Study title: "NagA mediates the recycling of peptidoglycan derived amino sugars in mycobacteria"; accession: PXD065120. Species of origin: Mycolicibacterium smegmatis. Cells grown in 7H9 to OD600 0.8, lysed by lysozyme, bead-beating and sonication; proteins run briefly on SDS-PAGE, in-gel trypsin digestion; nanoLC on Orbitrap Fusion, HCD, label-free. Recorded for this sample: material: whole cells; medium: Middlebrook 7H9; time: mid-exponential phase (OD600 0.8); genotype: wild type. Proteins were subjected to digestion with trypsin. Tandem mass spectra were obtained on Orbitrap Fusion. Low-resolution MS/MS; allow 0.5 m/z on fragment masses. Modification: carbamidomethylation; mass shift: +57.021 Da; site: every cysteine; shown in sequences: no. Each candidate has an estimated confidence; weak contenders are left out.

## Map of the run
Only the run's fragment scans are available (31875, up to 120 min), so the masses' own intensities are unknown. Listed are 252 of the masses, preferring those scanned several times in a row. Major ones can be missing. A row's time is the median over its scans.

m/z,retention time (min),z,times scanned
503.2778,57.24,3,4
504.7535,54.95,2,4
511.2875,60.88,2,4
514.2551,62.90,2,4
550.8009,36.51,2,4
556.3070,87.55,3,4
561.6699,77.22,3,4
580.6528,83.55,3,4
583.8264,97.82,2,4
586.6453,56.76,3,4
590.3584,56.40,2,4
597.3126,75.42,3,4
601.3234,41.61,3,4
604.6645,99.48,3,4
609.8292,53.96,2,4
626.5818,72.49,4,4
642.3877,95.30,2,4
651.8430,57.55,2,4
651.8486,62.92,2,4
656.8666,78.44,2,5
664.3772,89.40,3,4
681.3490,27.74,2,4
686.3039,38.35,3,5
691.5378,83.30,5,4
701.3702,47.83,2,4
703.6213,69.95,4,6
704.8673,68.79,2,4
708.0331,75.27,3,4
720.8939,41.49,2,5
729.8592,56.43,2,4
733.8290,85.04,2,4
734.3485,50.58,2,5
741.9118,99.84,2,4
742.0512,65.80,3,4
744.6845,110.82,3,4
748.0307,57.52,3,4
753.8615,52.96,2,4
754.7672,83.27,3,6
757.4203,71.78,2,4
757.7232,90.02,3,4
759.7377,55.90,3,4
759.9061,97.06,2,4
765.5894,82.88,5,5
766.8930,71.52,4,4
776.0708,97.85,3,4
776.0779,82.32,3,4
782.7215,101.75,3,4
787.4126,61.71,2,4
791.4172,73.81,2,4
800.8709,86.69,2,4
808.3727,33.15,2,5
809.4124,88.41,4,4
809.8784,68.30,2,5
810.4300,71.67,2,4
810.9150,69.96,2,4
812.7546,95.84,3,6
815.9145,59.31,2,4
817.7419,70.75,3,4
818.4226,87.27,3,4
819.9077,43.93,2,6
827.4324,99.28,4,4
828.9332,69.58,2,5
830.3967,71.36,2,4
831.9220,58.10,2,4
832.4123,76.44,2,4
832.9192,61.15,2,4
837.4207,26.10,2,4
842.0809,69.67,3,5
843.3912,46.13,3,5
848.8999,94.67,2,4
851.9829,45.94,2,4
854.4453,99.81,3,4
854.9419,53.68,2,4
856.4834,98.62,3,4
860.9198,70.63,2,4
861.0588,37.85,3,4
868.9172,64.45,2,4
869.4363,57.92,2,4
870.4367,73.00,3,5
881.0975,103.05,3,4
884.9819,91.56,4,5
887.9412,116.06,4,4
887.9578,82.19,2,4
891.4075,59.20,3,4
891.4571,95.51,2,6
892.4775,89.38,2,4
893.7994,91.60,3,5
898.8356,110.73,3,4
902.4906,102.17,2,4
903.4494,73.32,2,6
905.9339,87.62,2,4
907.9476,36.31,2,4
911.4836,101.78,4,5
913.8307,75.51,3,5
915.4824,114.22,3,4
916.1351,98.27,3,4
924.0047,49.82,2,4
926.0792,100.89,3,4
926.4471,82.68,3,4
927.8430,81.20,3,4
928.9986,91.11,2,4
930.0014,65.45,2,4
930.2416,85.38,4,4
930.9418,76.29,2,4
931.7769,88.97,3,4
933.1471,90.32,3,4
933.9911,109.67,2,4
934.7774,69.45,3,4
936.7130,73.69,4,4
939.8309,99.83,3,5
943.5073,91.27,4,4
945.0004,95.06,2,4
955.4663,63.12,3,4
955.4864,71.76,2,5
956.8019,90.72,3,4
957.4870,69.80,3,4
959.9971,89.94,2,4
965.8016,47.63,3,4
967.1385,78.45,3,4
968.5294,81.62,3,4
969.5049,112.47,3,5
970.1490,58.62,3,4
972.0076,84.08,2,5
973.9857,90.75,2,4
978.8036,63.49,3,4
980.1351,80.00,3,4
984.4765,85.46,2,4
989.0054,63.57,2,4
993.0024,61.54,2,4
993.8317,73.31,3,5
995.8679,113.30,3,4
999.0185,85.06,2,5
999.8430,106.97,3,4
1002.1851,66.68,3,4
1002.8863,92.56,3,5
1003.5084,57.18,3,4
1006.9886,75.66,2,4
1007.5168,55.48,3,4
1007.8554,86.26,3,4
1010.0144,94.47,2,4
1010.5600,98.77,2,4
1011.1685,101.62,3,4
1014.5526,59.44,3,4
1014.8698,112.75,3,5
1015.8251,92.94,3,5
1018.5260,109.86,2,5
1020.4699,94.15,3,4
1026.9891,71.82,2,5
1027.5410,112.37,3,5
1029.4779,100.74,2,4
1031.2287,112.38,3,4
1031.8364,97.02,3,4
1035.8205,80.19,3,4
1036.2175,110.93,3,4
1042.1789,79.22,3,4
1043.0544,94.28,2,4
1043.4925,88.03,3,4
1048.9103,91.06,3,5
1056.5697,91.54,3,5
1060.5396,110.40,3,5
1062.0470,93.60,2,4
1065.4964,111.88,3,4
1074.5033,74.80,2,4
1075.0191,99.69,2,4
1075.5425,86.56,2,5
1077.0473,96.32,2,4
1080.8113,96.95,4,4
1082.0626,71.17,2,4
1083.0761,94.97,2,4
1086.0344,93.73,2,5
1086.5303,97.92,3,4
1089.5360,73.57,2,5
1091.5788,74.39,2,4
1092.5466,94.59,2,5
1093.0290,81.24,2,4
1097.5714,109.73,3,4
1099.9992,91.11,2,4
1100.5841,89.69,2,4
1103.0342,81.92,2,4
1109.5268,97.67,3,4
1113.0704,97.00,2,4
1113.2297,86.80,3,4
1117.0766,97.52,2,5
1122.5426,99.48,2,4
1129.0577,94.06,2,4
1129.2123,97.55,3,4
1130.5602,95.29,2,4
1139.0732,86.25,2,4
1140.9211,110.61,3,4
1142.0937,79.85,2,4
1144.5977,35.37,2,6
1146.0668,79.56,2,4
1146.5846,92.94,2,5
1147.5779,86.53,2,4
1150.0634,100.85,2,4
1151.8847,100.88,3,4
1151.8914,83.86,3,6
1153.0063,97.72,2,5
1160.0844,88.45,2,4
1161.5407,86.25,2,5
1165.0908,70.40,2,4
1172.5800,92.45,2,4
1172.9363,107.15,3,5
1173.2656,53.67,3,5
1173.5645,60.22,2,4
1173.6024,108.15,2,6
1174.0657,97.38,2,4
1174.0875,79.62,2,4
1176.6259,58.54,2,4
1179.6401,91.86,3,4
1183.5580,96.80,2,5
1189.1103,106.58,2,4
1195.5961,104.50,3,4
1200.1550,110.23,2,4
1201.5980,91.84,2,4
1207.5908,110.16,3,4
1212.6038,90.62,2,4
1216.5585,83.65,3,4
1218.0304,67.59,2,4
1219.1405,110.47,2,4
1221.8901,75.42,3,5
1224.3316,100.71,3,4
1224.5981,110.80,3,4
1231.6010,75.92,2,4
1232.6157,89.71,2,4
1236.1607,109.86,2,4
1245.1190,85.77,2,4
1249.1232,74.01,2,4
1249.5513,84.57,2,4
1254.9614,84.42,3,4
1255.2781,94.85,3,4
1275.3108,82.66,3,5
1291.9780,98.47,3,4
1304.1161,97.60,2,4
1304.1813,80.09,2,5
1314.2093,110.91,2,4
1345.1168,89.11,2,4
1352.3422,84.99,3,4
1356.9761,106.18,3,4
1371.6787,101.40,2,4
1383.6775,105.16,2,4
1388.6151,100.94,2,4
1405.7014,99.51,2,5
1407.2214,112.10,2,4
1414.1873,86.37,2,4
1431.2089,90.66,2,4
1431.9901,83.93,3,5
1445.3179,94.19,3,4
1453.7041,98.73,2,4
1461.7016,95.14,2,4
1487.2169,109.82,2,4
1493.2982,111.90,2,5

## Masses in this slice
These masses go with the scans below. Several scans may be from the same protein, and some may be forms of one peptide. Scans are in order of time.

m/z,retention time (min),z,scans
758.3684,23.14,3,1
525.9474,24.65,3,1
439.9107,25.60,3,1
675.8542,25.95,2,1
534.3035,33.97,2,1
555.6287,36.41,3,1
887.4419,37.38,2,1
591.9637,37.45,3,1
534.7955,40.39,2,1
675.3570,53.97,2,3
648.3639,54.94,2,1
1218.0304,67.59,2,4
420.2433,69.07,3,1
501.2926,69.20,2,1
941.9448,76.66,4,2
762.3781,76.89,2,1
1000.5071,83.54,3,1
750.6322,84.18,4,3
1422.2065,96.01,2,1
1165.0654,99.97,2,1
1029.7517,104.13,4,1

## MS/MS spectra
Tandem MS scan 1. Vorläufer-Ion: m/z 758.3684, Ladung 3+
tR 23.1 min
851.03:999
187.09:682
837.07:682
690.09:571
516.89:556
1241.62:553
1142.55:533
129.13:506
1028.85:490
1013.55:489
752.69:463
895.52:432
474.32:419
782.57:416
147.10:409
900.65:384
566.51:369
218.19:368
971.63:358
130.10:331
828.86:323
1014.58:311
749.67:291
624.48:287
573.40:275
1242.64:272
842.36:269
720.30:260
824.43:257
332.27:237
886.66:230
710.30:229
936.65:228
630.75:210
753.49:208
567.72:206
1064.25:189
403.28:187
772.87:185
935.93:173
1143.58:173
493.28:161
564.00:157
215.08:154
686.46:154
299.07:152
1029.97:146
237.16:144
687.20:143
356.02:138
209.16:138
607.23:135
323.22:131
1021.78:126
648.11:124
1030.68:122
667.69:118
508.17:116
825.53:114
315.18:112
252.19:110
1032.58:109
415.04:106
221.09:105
Ion assignments: 147.10 -> y1, 218.19 -> y2, 332.27 -> y3, 403.28 -> y4, 474.32 -> y5, 573.40 -> y6, 710.30 -> y7, 356.02 -> y7++, 824.43 -> y8, 895.52 -> y9, 1032.58 -> y10, 516.89 -> y10++, 566.51 -> y11++, 630.75 -> y12++, 687.20 -> y19+++, 720.30 -> y20+++, 215.08 -> b2, 1013.55 -> b9, 1142.55 -> b10, 1241.62 -> b11, 690.09 -> b12++, 782.57 -> b14++, 900.65 -> b16++, 935.93 -> b17++, 624.48 -> b17+++, 971.63 -> b18++, 1028.85 -> b19++, 1064.25 -> b20++, 129.13 -> y1-H2O, 315.18 -> y3-NH3, 187.09 -> a2, 752.69 -> parent-H2O+++, 825.53 -> y8 13C, 1014.58 -> b9 13C, 1143.58 -> b10 13C, 1242.64 -> b11 13C
Best hit: DVTEERPADEVHANHVAANAK - 99%

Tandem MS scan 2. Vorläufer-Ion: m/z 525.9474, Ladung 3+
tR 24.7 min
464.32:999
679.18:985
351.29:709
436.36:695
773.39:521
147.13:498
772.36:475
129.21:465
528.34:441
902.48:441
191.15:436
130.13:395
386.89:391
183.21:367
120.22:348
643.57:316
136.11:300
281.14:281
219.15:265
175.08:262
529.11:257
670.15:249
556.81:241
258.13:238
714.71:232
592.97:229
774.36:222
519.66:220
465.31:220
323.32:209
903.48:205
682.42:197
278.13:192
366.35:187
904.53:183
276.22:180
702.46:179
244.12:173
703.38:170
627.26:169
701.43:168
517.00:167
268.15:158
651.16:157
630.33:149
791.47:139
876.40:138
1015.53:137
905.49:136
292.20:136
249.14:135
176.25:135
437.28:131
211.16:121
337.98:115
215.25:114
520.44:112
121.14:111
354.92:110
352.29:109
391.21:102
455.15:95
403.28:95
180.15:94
Ion assignments: 147.13 -> y1, 276.22 -> y2, 391.21 -> y3, 682.42 -> y5, 902.48 -> y7, 1015.53 -> y8, 556.81 -> y9++, 455.15 -> y11+++, 351.29 -> b3, 464.32 -> b4, 281.14 -> b5++, 337.98 -> b6++, 366.35 -> b7++, 651.16 -> b11++, 258.13 -> y2-H2O, 323.32 -> a3, 129.21 -> a1 or y1-H2O, 136.11 -> imm Y, 352.29 -> b3 13C, 465.31 -> b4 13C, 903.48 -> y7 13C
Best hit: RGHIPLGYYKDEK - 99%

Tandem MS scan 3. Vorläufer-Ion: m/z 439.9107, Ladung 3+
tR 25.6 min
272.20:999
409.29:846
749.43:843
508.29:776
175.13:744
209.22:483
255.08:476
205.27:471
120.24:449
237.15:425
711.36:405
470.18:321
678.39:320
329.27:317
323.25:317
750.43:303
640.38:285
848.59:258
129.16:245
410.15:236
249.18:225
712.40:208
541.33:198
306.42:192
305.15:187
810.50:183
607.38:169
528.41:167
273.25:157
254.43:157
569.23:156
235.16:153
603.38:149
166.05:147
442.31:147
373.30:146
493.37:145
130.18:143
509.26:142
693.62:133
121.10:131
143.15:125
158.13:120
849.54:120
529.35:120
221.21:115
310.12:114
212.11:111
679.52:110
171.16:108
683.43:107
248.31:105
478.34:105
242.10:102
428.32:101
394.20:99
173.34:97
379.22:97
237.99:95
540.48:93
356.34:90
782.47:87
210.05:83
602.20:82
Ion assignments: 175.13 -> y1, 272.20 -> y2, 409.29 -> y3, 508.29 -> y4, 607.38 -> y5, 678.39 -> y6, 749.43 -> y7, 848.59 -> y8, 493.37 -> y9++, 329.27 -> y9+++, 470.18 -> b4, 569.23 -> b5, 640.38 -> b6, 711.36 -> b7, 356.34 -> b7++, 810.50 -> b8, 158.13 -> y1-NH3, 305.15 -> a3, 541.33 -> a5, 205.27 -> y3++ or b2, 120.24 -> imm F, 410.15 -> y3 13C, 509.26 -> y4 13C, 679.52 -> y6 13C, 712.40 -> b7 13C, 750.43 -> y7 13C, 849.54 -> y8 13C
Best hit: FGQHVAAVVHPR - 99%

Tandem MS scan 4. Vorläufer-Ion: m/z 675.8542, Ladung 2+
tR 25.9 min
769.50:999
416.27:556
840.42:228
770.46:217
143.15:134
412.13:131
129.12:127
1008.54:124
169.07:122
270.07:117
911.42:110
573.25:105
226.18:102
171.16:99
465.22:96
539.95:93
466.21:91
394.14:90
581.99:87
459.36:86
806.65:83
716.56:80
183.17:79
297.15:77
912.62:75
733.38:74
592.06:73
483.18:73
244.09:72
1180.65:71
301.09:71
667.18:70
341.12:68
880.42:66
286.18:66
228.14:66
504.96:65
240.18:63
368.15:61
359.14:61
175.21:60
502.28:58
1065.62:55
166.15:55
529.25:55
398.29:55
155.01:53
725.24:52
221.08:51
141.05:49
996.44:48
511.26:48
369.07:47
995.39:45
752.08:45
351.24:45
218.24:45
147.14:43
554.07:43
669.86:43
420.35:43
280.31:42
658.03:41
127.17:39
Ion assignments: 147.14 -> y1, 244.09 -> y2, 301.09 -> y3, 459.36 -> y5, 573.25 -> y6, 769.50 -> y8, 840.42 -> y9, 911.42 -> y10, 1008.54 -> y11, 504.96 -> y11++, 1065.62 -> y12, 1180.65 -> y13, 171.16 -> b2, 286.18 -> b3, 511.26 -> b6, 129.12 -> y1-H2O, 226.18 -> y2-H2O, 143.15 -> a2, 412.13 -> a5, 483.18 -> a6, 581.99 -> y13-H2O++ or b7, 770.46 -> y8 13C
Best hit: VADGPAAPVNGTGPK - 99%

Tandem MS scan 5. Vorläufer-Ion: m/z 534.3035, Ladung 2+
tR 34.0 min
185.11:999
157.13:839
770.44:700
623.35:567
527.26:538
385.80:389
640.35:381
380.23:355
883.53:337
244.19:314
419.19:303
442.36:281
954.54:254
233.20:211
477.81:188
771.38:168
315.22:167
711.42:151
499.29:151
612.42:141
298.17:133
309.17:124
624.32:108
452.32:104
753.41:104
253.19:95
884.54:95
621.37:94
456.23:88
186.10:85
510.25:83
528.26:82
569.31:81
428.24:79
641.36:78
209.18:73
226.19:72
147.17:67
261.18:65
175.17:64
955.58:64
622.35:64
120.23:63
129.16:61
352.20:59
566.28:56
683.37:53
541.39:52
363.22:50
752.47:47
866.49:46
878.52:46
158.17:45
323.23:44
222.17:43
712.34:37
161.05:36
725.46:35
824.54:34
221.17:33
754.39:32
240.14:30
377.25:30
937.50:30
Ion assignments: 147.17 -> y1, 244.19 -> y2, 315.22 -> y3, 452.32 -> y4, 566.28 -> y5, 623.35 -> y6, 770.44 -> y7, 385.80 -> y7++, 883.53 -> y8, 442.36 -> y8++, 954.54 -> y9, 477.81 -> y9++, 185.11 -> b2, 753.41 -> b7, 824.54 -> b8, 129.16 -> y1-H2O, 226.19 -> y2-H2O, 752.47 -> y7-H2O, 866.49 -> y8-NH3, 937.50 -> y9-NH3, 428.24 -> b4-NH3, 157.13 -> a2, 725.46 -> a7, 298.17 -> b3 or y3-NH3, 120.23 -> imm F, 624.32 -> y6 13C, 754.39 -> b7 13C, 771.38 -> y7 13C, 884.54 -> y8 13C, 955.58 -> y9 13C
Best hit: IALFGNHAPK - 99%

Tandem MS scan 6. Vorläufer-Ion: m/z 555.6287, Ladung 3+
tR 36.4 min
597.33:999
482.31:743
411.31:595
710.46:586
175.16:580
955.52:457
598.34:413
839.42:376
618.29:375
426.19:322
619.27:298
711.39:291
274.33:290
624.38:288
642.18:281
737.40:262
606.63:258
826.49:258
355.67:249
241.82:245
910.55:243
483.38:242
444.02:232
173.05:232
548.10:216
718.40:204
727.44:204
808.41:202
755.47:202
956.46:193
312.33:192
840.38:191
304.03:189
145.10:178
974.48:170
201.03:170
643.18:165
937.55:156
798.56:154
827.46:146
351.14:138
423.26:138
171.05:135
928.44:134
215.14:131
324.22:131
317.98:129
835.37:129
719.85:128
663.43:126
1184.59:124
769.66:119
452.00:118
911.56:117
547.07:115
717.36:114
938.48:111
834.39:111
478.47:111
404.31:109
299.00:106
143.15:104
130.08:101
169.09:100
Ion assignments: 175.16 -> y1, 274.33 -> y2, 411.31 -> y3, 482.31 -> y4, 241.82 -> y4++, 597.33 -> y5, 710.46 -> y6, 839.42 -> y7, 910.55 -> y8, 755.47 -> b7, 826.49 -> b8, 955.52 -> b9, 478.47 -> b9++, 169.09 -> b2-H2O, 426.19 -> b4-H2O, 624.38 -> b6-H2O, 937.55 -> b9-H2O, 483.38 -> y4 13C, 598.34 -> y5 13C, 711.39 -> y6 13C, 827.46 -> b8 13C, 840.38 -> y7 13C, 911.56 -> y8 13C, 938.48 -> b9-H2O 13C, 956.46 -> b9 13C
Best hit: EGTRPTLAELDAHVR - 99%

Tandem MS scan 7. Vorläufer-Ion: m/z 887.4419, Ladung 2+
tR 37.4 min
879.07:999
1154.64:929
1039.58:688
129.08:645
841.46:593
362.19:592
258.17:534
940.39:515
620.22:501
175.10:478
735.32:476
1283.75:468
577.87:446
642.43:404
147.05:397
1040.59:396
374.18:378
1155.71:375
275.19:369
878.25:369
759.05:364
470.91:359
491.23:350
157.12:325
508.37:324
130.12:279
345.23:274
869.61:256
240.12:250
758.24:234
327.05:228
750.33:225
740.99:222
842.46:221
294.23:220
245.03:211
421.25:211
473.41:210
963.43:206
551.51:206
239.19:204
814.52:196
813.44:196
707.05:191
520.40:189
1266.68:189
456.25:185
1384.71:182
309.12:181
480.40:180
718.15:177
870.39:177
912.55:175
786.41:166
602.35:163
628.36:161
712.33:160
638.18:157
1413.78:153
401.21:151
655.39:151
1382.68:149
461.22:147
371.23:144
Ion assignments: 147.05 -> y1, 275.19 -> y2, 362.19 -> y3, 491.23 -> y4, 620.22 -> y5, 735.32 -> y6, 1266.68 -> y11, 740.99 -> y13++, 294.23 -> b2, 508.37 -> b4, 655.39 -> b5, 712.33 -> b6, 841.46 -> b7, 421.25 -> b7++, 940.39 -> b8, 470.91 -> b8++, 1039.58 -> b9, 520.40 -> b9++, 1154.64 -> b10, 577.87 -> b10++, 1283.75 -> b11, 642.43 -> b11++, 707.05 -> b12++, 750.33 -> b13++, 814.52 -> b14++, 258.17 -> y2-NH3, 345.23 -> y3-NH3, 602.35 -> y5-H2O, 129.08 -> a1, 480.40 -> a4, 813.44 -> a7, 912.55 -> a8, 1384.71 -> a12, 878.25 -> parent-H2O++, 842.46 -> b7 13C, 1040.59 -> b9 13C, 1155.71 -> b10 13C
Best hit: RHTIFGEVVDEESQK - 99%

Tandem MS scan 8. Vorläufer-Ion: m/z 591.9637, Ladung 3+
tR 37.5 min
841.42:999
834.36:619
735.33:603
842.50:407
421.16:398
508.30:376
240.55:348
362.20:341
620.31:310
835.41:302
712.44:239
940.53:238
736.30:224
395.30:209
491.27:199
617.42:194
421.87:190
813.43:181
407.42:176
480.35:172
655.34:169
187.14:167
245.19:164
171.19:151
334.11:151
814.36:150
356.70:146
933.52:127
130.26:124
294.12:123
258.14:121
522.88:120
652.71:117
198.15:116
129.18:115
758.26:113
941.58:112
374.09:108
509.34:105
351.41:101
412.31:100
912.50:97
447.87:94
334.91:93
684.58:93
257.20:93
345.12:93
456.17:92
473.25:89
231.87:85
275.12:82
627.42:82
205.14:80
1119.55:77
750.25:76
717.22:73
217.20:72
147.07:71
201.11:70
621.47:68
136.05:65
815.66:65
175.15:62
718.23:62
The same neutral mass as scan 7, at another charge and at about the same time. Recurring here: that scan's b8, b13++, y1, y2, y3, y4, y5 and y6.
Ion assignments: 147.07 -> y1, 275.12 -> y2, 362.20 -> y3, 491.27 -> y4, 620.31 -> y5, 735.33 -> y6, 834.36 -> y7, 933.52 -> y8, 1119.55 -> y10, 294.12 -> b2, 395.30 -> b3, 198.15 -> b3++, 508.30 -> b4, 655.34 -> b5, 712.44 -> b6, 356.70 -> b6++, 841.42 -> b7, 421.16 -> b7++, 940.53 -> b8, 750.25 -> b13++, 257.20 -> y2-H2O, 258.14 -> y2-NH3, 473.25 -> y4-H2O, 717.22 -> y6-H2O, 522.88 -> y9-H2O++, 412.31 -> b7-H2O++, 480.35 -> a4, 627.42 -> a5, 129.18 -> a1 or y1-H2O, 509.34 -> b4 13C, 621.47 -> y5 13C, 736.30 -> y6 13C, 835.41 -> y7 13C, 842.50 -> b7 13C, 941.58 -> b8 13C
Best hit: RHTIFGEVVDEESQK - 99%

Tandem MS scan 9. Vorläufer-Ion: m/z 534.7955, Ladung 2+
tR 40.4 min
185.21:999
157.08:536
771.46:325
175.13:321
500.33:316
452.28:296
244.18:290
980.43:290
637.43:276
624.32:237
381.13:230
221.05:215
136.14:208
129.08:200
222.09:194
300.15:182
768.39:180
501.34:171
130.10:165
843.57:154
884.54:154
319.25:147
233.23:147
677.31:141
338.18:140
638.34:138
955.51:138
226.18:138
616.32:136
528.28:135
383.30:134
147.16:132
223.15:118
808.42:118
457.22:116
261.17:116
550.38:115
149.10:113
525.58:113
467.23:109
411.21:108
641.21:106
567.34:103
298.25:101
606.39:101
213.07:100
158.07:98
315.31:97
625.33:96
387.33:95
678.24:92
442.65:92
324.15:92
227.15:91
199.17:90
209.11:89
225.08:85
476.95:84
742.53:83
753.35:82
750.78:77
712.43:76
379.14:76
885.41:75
Against scan 5, the neutral mass is about 0.98 Da heavier. The peaks in common include that scan's b2, y1, y2, y3 and y4.
Ion assignments: 147.16 -> y1, 244.18 -> y2, 315.31 -> y3, 452.28 -> y4, 567.34 -> y5, 624.32 -> y6, 771.46 -> y7, 884.54 -> y8, 955.51 -> y9, 185.21 -> b2, 298.25 -> b3, 226.18 -> y2-H2O, 808.42 -> b8-NH3, 157.08 -> a2, 625.33 -> y6 13C, 885.41 -> y8 13C
Best hit: IALFGN[+0.9840]HAPK - 98%

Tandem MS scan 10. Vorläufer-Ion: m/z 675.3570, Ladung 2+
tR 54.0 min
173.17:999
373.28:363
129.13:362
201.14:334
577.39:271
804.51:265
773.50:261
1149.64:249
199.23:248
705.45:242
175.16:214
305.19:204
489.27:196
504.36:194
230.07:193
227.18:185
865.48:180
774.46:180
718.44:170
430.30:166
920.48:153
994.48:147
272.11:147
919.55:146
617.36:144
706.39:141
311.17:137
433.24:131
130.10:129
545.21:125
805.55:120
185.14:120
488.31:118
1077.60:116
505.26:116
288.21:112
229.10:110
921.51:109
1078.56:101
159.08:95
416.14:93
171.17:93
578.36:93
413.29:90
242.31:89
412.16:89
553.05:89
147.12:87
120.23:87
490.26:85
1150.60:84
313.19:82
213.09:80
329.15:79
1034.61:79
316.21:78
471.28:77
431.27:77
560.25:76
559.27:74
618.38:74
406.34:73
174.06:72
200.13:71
Ion assignments: 147.12 -> y1, 305.19 -> y3, 433.24 -> y4, 504.36 -> y5, 617.36 -> y6, 773.50 -> y8, 920.48 -> y9, 1034.61 -> y10, 1149.64 -> y11, 201.14 -> b2, 316.21 -> b3, 430.30 -> b4, 577.39 -> b5, 129.13 -> y1-H2O, 412.16 -> b4-H2O, 413.29 -> b4-NH3, 559.27 -> b5-H2O, 560.25 -> b5-NH3, 173.17 -> a2, 705.45 -> a7, 288.21 -> a3 or y3-NH3, 120.23 -> imm F, 578.36 -> b5 13C, 618.38 -> y6 13C, 921.51 -> y9 13C, 1150.60 -> y11 13C
Best hit: TVN[+0.9840]NFVGLAQGTK - 98%

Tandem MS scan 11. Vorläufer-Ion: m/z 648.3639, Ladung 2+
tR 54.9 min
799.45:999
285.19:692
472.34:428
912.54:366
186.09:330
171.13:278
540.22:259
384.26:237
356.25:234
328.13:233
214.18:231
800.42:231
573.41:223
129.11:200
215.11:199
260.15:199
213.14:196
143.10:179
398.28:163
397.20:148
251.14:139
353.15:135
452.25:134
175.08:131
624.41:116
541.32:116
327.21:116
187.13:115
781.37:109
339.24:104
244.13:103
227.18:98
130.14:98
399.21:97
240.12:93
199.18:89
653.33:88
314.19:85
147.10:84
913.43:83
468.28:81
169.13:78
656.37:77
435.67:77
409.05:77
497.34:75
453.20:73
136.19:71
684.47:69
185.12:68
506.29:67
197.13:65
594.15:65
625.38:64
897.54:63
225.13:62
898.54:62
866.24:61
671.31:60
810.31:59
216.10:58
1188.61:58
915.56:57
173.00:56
Ion assignments: 147.10 -> y1, 260.15 -> y2, 472.34 -> y4, 573.41 -> y5, 799.45 -> y7, 912.54 -> y8, 506.29 -> y9++, 171.13 -> b2, 285.19 -> b3, 384.26 -> b4, 497.34 -> b5, 129.11 -> y1-H2O, 684.47 -> y6-H2O, 143.10 -> a2, 356.25 -> a4, 800.42 -> y7 13C, 913.43 -> y8 13C
Best hit: VANVLPETPDIK - 99%

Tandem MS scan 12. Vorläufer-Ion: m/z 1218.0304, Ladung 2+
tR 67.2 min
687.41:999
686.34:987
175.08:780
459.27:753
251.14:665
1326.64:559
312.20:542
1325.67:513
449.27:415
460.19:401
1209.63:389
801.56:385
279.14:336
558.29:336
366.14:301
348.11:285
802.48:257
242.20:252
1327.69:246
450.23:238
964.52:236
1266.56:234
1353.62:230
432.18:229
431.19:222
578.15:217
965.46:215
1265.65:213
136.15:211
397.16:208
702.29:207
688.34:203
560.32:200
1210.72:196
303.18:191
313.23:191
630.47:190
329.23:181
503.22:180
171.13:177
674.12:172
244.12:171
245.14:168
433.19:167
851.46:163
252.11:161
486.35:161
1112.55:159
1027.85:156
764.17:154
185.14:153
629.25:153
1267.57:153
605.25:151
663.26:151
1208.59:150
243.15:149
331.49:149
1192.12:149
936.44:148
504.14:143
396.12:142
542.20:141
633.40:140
Ion assignments: 175.08 -> y1, 312.20 -> y2, 459.27 -> y3, 558.29 -> y4, 629.25 -> y5, 686.34 -> y6, 801.56 -> y7, 964.52 -> y8, 1208.59 -> y10, 1265.65 -> y11, 633.40 -> y11++, 279.14 -> b2, 366.14 -> b3, 348.11 -> b3-H2O, 449.27 -> b4-H2O, 578.15 -> b5-H2O, 851.46 -> b8-NH3, 251.14 -> a2, 136.15 -> imm Y, 802.48 -> y7 13C
Best hit: DYSTENASGGTSGPFYDGAVFHR - 99%

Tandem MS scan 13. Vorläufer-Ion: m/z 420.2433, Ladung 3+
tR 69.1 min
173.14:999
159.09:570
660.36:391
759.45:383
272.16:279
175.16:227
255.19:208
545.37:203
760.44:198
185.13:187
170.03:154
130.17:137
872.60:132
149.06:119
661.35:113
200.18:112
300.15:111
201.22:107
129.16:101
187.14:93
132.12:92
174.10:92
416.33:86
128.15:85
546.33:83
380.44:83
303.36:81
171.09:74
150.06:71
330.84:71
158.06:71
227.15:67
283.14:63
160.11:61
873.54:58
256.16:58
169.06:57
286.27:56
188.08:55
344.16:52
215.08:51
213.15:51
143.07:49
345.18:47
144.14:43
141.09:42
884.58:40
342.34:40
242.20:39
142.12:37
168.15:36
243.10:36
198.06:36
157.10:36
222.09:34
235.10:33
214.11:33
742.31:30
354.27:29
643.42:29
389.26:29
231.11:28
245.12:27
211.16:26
Ion assignments: 175.16 -> y1, 303.36 -> y2, 416.33 -> y3, 545.37 -> y4, 660.36 -> y5, 330.84 -> y5++, 759.45 -> y6, 380.44 -> y6++, 872.60 -> y7, 300.15 -> b5++, 157.10 -> y1-H2O, 173.14 -> a2, 159.09 -> imm W, 546.33 -> y4 13C, 661.35 -> y5 13C, 760.44 -> y6 13C, 873.54 -> y7 13C
Best hit: SLWLVDEIKR - 99%

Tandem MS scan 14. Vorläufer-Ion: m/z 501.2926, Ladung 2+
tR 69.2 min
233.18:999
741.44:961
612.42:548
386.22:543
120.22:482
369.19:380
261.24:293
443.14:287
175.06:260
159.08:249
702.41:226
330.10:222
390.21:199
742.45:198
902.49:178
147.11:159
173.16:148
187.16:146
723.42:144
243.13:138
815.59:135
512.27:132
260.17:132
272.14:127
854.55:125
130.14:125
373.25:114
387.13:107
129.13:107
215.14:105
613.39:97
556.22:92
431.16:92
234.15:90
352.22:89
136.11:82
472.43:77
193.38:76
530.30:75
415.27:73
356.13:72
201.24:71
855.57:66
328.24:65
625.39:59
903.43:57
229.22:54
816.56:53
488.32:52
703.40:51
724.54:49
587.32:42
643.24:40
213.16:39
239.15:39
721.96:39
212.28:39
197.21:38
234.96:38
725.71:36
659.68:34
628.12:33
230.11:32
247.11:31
Ion assignments: 175.06 -> y1, 386.22 -> y3, 612.42 -> y5, 741.44 -> y6, 854.55 -> y7, 261.24 -> b2, 390.21 -> b3, 272.14 -> y2-NH3, 369.19 -> y3-NH3, 723.42 -> y6-H2O, 243.13 -> b2-H2O, 233.18 -> a2, 387.13 -> y3 13C, 613.39 -> y5 13C, 724.54 -> y6-H2O 13C, 742.45 -> y6 13C, 855.57 -> y7 13C
Best hit: FLELLPNR - 99%

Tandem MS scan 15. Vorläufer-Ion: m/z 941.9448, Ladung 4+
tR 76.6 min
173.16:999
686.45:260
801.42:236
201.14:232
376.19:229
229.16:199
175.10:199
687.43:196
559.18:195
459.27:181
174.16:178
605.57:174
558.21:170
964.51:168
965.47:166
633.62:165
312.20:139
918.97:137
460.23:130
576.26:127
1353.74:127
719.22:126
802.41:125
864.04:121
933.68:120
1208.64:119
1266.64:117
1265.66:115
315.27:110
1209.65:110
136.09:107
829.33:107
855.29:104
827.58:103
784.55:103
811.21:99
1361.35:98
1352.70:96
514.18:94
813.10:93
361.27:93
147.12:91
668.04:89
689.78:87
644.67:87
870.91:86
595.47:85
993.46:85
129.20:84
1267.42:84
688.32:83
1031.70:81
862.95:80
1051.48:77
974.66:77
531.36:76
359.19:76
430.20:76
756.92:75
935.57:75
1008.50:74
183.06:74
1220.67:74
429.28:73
Against scan 12, the neutral mass is about 1329.70 Da heavier. Shared peaks include that scan's y2, y3, y6, y7, y8, y10, y11 and y11++.
Ion assignments: 175.10 -> y1, 312.20 -> y2, 459.27 -> y3, 686.45 -> y6, 801.42 -> y7, 964.51 -> y8, 1208.64 -> y10, 1265.66 -> y11, 633.62 -> y11++, 1352.70 -> y12, 784.55 -> y15++, 855.29 -> y24+++, 1361.35 -> y26++, 201.14 -> b2, 429.28 -> b4, 576.26 -> b5, 183.06 -> b2-H2O, 173.16 -> a2, 315.27 -> b3 or y5++, 558.21 -> y4 or b5-H2O, 136.09 -> imm Y, 802.41 -> y7 13C, 1209.65 -> y10 13C
Best hit: TVNNFVGLAQGTKDYSTENASGGTSGPFYDGAVFHR - 99%

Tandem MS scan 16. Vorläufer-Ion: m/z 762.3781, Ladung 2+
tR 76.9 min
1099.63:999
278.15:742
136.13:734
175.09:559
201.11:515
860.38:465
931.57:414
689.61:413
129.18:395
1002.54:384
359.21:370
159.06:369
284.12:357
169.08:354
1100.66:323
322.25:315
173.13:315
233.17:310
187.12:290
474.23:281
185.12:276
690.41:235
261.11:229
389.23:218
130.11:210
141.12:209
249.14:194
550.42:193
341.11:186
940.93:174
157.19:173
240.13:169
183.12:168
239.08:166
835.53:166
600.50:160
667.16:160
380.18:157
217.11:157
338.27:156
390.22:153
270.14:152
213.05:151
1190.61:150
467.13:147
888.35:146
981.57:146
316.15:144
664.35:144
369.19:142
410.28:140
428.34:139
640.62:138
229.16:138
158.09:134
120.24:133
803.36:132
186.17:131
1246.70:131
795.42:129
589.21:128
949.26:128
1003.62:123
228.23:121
Ion assignments: 175.09 -> y1, 359.21 -> y3, 474.23 -> y4, 589.21 -> y5, 690.41 -> y6, 803.36 -> y7, 860.38 -> y8, 931.57 -> y9, 1002.54 -> y10, 1099.63 -> y11, 550.42 -> y11++, 1246.70 -> y12, 278.15 -> b2, 664.35 -> b6, 157.19 -> y1-H2O, 270.14 -> y2-H2O, 261.11 -> b2-NH3, 120.24 -> imm F, 1003.62 -> y10 13C, 1100.66 -> y11 13C
Best hit: YNFPAAGLTDDALR - 99%

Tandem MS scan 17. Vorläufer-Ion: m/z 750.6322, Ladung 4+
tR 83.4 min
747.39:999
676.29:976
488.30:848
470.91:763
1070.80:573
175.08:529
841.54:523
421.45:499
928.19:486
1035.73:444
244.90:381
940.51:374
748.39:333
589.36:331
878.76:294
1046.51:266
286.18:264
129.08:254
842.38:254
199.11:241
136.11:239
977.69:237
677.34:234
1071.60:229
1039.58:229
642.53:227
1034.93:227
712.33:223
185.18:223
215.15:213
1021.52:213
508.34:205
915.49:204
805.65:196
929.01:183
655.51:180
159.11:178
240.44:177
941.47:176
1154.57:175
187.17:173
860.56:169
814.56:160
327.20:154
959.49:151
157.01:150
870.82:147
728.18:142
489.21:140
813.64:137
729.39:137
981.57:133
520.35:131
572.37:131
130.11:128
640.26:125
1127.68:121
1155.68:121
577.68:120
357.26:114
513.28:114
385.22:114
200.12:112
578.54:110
Against scan 8, the neutral mass is about 1225.63 Da heavier. Recurring here: scan 8's b4, b5, b6, b7, b7++ and b8.
Ion assignments: 175.08 -> y1, 488.30 -> y4, 244.90 -> y4++, 589.36 -> y5, 676.29 -> y6, 747.39 -> y7, 860.56 -> y8, 1046.51 -> y10, 508.34 -> b4, 655.51 -> b5, 712.33 -> b6, 841.54 -> b7, 421.45 -> b7++, 940.51 -> b8, 470.91 -> b8++, 1039.58 -> b9, 520.35 -> b9++, 1154.57 -> b10, 642.53 -> b11++, 814.56 -> b14++, 878.76 -> b15++, 928.19 -> b16++, 977.69 -> b17++, 1034.93 -> b18++, 1070.80 -> b19++, 129.08 -> a1, 1021.52 -> y19-H2O++ or b9-H2O, 489.21 -> y4 13C, 677.34 -> y6 13C, 748.39 -> y7 13C, 842.38 -> b7 13C, 941.47 -> b8 13C, 1155.68 -> b10 13C
Best hit: RHTIFGEVVDEESQKVVDAIASTPTDR - 99%

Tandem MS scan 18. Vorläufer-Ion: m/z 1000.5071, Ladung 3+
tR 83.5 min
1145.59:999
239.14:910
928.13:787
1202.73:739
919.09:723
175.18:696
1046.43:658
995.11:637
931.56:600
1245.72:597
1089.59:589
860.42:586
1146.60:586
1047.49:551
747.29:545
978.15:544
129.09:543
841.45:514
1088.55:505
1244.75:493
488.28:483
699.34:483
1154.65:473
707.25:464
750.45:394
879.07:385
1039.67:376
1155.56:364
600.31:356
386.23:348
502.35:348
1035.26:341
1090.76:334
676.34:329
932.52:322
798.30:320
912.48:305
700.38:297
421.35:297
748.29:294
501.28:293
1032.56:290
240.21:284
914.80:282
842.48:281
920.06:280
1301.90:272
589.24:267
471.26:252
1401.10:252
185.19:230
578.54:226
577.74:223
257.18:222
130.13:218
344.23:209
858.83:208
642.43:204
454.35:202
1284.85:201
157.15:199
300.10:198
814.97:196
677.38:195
The same neutral mass as scan 17, in a different charge state and at about the same time. Recurring here: scan 17's b18++, y1, y4, y5, y6, y7, y8 and y10.
Ion assignments: 175.18 -> y1, 488.28 -> y4, 589.24 -> y5, 676.34 -> y6, 747.29 -> y7, 860.42 -> y8, 931.56 -> y9, 1046.43 -> y10, 1145.59 -> y11, 1244.75 -> y12, 858.83 -> y16++, 841.45 -> b7, 421.35 -> b7++, 1039.67 -> b9, 1154.65 -> b10, 577.74 -> b10++, 642.43 -> b11++, 750.45 -> b13++, 928.13 -> b16++, 1035.26 -> b18++, 157.15 -> y1-H2O, 919.09 -> b16-H2O++, 129.09 -> a1, 748.29 -> y7 13C, 932.52 -> y9 13C, 1047.49 -> y10 13C, 1146.60 -> y11 13C, 1155.56 -> b10 13C
Best hit: RHTIFGEVVDEESQKVVDAIASTPTDR - 99%

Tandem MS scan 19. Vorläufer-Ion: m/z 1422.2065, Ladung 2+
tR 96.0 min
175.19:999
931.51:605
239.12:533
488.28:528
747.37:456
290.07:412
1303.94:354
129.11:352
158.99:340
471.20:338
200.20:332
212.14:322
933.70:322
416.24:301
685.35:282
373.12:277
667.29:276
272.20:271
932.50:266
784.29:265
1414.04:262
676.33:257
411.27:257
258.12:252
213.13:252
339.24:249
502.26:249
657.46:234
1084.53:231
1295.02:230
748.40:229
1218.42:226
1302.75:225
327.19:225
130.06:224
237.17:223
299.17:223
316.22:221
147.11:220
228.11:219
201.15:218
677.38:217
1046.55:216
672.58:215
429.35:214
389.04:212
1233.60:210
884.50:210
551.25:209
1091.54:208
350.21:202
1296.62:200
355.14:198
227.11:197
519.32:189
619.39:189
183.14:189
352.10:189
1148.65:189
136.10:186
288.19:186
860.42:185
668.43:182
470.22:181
Compared with scan 18, the neutral mass is about 156.10 Da lighter. Shared peaks include scan 18's y1, y4, y6, y7, y8, y9 and y10. Moved by the same mass: that scan's b7 to 685.35 (b6 here).
Ion assignments: 175.19 -> y1, 290.07 -> y2, 488.28 -> y4, 676.33 -> y6, 747.37 -> y7, 860.42 -> y8, 931.51 -> y9, 1046.55 -> y10, 239.12 -> b2, 352.10 -> b3, 685.35 -> b6, 784.29 -> b7, 1084.53 -> b20++, 272.20 -> y2-H2O, 373.12 -> y3-H2O, 470.22 -> y4-H2O, 667.29 -> b6-H2O, 471.20 -> y4-NH3 or a4, 748.40 -> y7 13C, 932.50 -> y9 13C
Best hit: HTIFGEVVDEESQKVVDAIASTPTDR - 90%

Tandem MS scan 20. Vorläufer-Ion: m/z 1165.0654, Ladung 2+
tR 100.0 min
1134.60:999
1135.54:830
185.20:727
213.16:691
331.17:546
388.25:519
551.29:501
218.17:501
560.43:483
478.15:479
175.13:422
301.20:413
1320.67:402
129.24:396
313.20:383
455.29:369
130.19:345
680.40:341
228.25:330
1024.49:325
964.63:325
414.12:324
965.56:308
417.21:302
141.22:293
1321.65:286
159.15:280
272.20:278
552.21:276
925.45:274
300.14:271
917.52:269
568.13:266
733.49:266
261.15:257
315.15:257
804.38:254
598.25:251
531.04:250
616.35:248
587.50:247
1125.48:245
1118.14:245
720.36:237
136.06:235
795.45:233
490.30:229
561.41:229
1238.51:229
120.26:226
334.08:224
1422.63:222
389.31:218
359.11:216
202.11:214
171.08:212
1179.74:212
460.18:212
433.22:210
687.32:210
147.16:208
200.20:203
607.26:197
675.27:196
Ion assignments: 147.16 -> y1, 218.17 -> y2, 331.17 -> y3, 388.25 -> y4, 551.29 -> y5, 680.40 -> y6, 795.45 -> y7, 1134.60 -> y10, 1320.67 -> y12, 213.16 -> b2, 417.21 -> b4, 200.20 -> y2-H2O, 313.20 -> y3-H2O, 185.20 -> a2, 136.06 -> imm Y, 1135.54 -> y10 13C, 1321.65 -> y12 13C
Best hit: VLFGGTDFATGEPIEDEYGLAK - 99%

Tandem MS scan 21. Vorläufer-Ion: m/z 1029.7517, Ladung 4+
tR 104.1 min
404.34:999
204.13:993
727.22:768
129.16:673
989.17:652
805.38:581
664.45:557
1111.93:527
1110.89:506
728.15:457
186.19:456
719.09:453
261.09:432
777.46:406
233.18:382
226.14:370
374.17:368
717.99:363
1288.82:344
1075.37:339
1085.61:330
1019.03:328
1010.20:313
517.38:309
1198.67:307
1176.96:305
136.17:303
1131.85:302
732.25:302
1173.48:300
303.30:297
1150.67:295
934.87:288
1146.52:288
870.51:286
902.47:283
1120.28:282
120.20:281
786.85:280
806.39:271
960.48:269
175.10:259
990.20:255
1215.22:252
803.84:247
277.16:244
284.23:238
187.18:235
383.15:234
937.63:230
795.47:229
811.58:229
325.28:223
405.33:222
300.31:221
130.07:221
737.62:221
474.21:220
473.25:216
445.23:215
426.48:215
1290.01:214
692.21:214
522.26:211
Ion assignments: 204.13 -> y2, 303.30 -> y3, 404.34 -> y4, 517.38 -> y5, 664.45 -> y6, 811.58 -> y7, 1150.67 -> y32+++, 277.16 -> b2, 805.38 -> b6, 902.47 -> b7, 1075.37 -> b17++, 1110.89 -> b18++, 129.16 -> y1-H2O, 186.19 -> y2-H2O, 374.17 -> b3-H2O, 120.20 -> imm F, 136.17 -> imm Y, 405.33 -> y4 13C, 806.39 -> b6 13C
Best hit: FEDEFHPELQFDKPYLLAMANAGPGTNGSQFFITVGK - 90%

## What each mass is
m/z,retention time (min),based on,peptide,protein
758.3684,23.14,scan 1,DVTEERPADEVHANHVAANAK,fadD19
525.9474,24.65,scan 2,RGHIPLGYYKDEK,fadD19
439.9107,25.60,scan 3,FGQHVAAVVHPR,fadD19
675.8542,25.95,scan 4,VADGPAAPVNGTGPK,Uncharacterized protein (A0R0S3)
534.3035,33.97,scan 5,IALFGNHAPK,Peptidyl-prolyl cis-trans isomerase (A0QNF6)
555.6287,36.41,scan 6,EGTRPTLAELDAHVR,fadD19
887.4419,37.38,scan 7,RHTIFGEVVDEESQK,Peptidyl-prolyl cis-trans isomerase (A0QNF6)
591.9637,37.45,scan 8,RHTIFGEVVDEESQK,Peptidyl-prolyl cis-trans isomerase (A0QNF6)
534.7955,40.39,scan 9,IALFGN[+0.9840]HAPK,Peptidyl-prolyl cis-trans isomerase (A0QNF6)
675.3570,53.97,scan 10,TVN[+0.9840]NFVGLAQGTK,Peptidyl-prolyl cis-trans isomerase (A0QNF6)
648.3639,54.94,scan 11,VANVLPETPDIK,fadD19
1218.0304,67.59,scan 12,DYSTENASGGTSGPFYDGAVFHR,Peptidyl-prolyl cis-trans isomerase (A0QNF6)
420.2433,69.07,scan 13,SLWLVDEIKR,fadD19
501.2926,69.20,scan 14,FLELLPNR,fadD19
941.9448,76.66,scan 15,TVNNFVGLAQGTKDYSTENASGGTSGPFYDGAVFHR,Peptidyl-prolyl cis-trans isomerase (A0QNF6)
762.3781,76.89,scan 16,YNFPAAGLTDDALR,Uncharacterized protein (A0R0S3)
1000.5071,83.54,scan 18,RHTIFGEVVDEESQKVVDAIASTPTDR,Peptidyl-prolyl cis-trans isomerase (A0QNF6)
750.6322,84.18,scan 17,RHTIFGEVVDEESQKVVDAIASTPTDR,Peptidyl-prolyl cis-trans isomerase (A0QNF6)
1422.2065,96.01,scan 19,HTIFGEVVDEESQKVVDAIASTPTDR,Peptidyl-prolyl cis-trans isomerase (A0QNF6)
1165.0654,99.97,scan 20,VLFGGTDFATGEPIEDEYGLAK,fadD19
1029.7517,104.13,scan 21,FEDEFHPELQFDKPYLLAMANAGPGTNGSQFFITVGK,Peptidyl-prolyl cis-trans isomerase (A0QNF6)

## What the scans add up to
- Scans 1, 2, 3, 6, 11, 13, 14 and 20: 8 peptides of Medium/long-chain-fatty-acid--CoA/3-oxocholest-4-en-26-oate--CoA ligase (fadD19, A0R4Q2). These scans cover residues 114-125, 192-213, 319-326, 386-398, 472-498, 509-518 and 531-551 of its 551 residues.
- Scans 4 and 16: 2 peptides of Uncharacterized protein (MSMEG_4489, A0R0S3). These scans cover residues 90-104 and 122-135 of its 154 residues.
- Scans 5, 7, 8, 9, 10, 12, 15, 17, 18, 19 and 21: 8 peptides of Peptidyl-prolyl cis-trans isomerase (MSMEG_0024, A0QNF6). These scans cover residues 21-66, 90-126 and 133-159 of its 175 residues.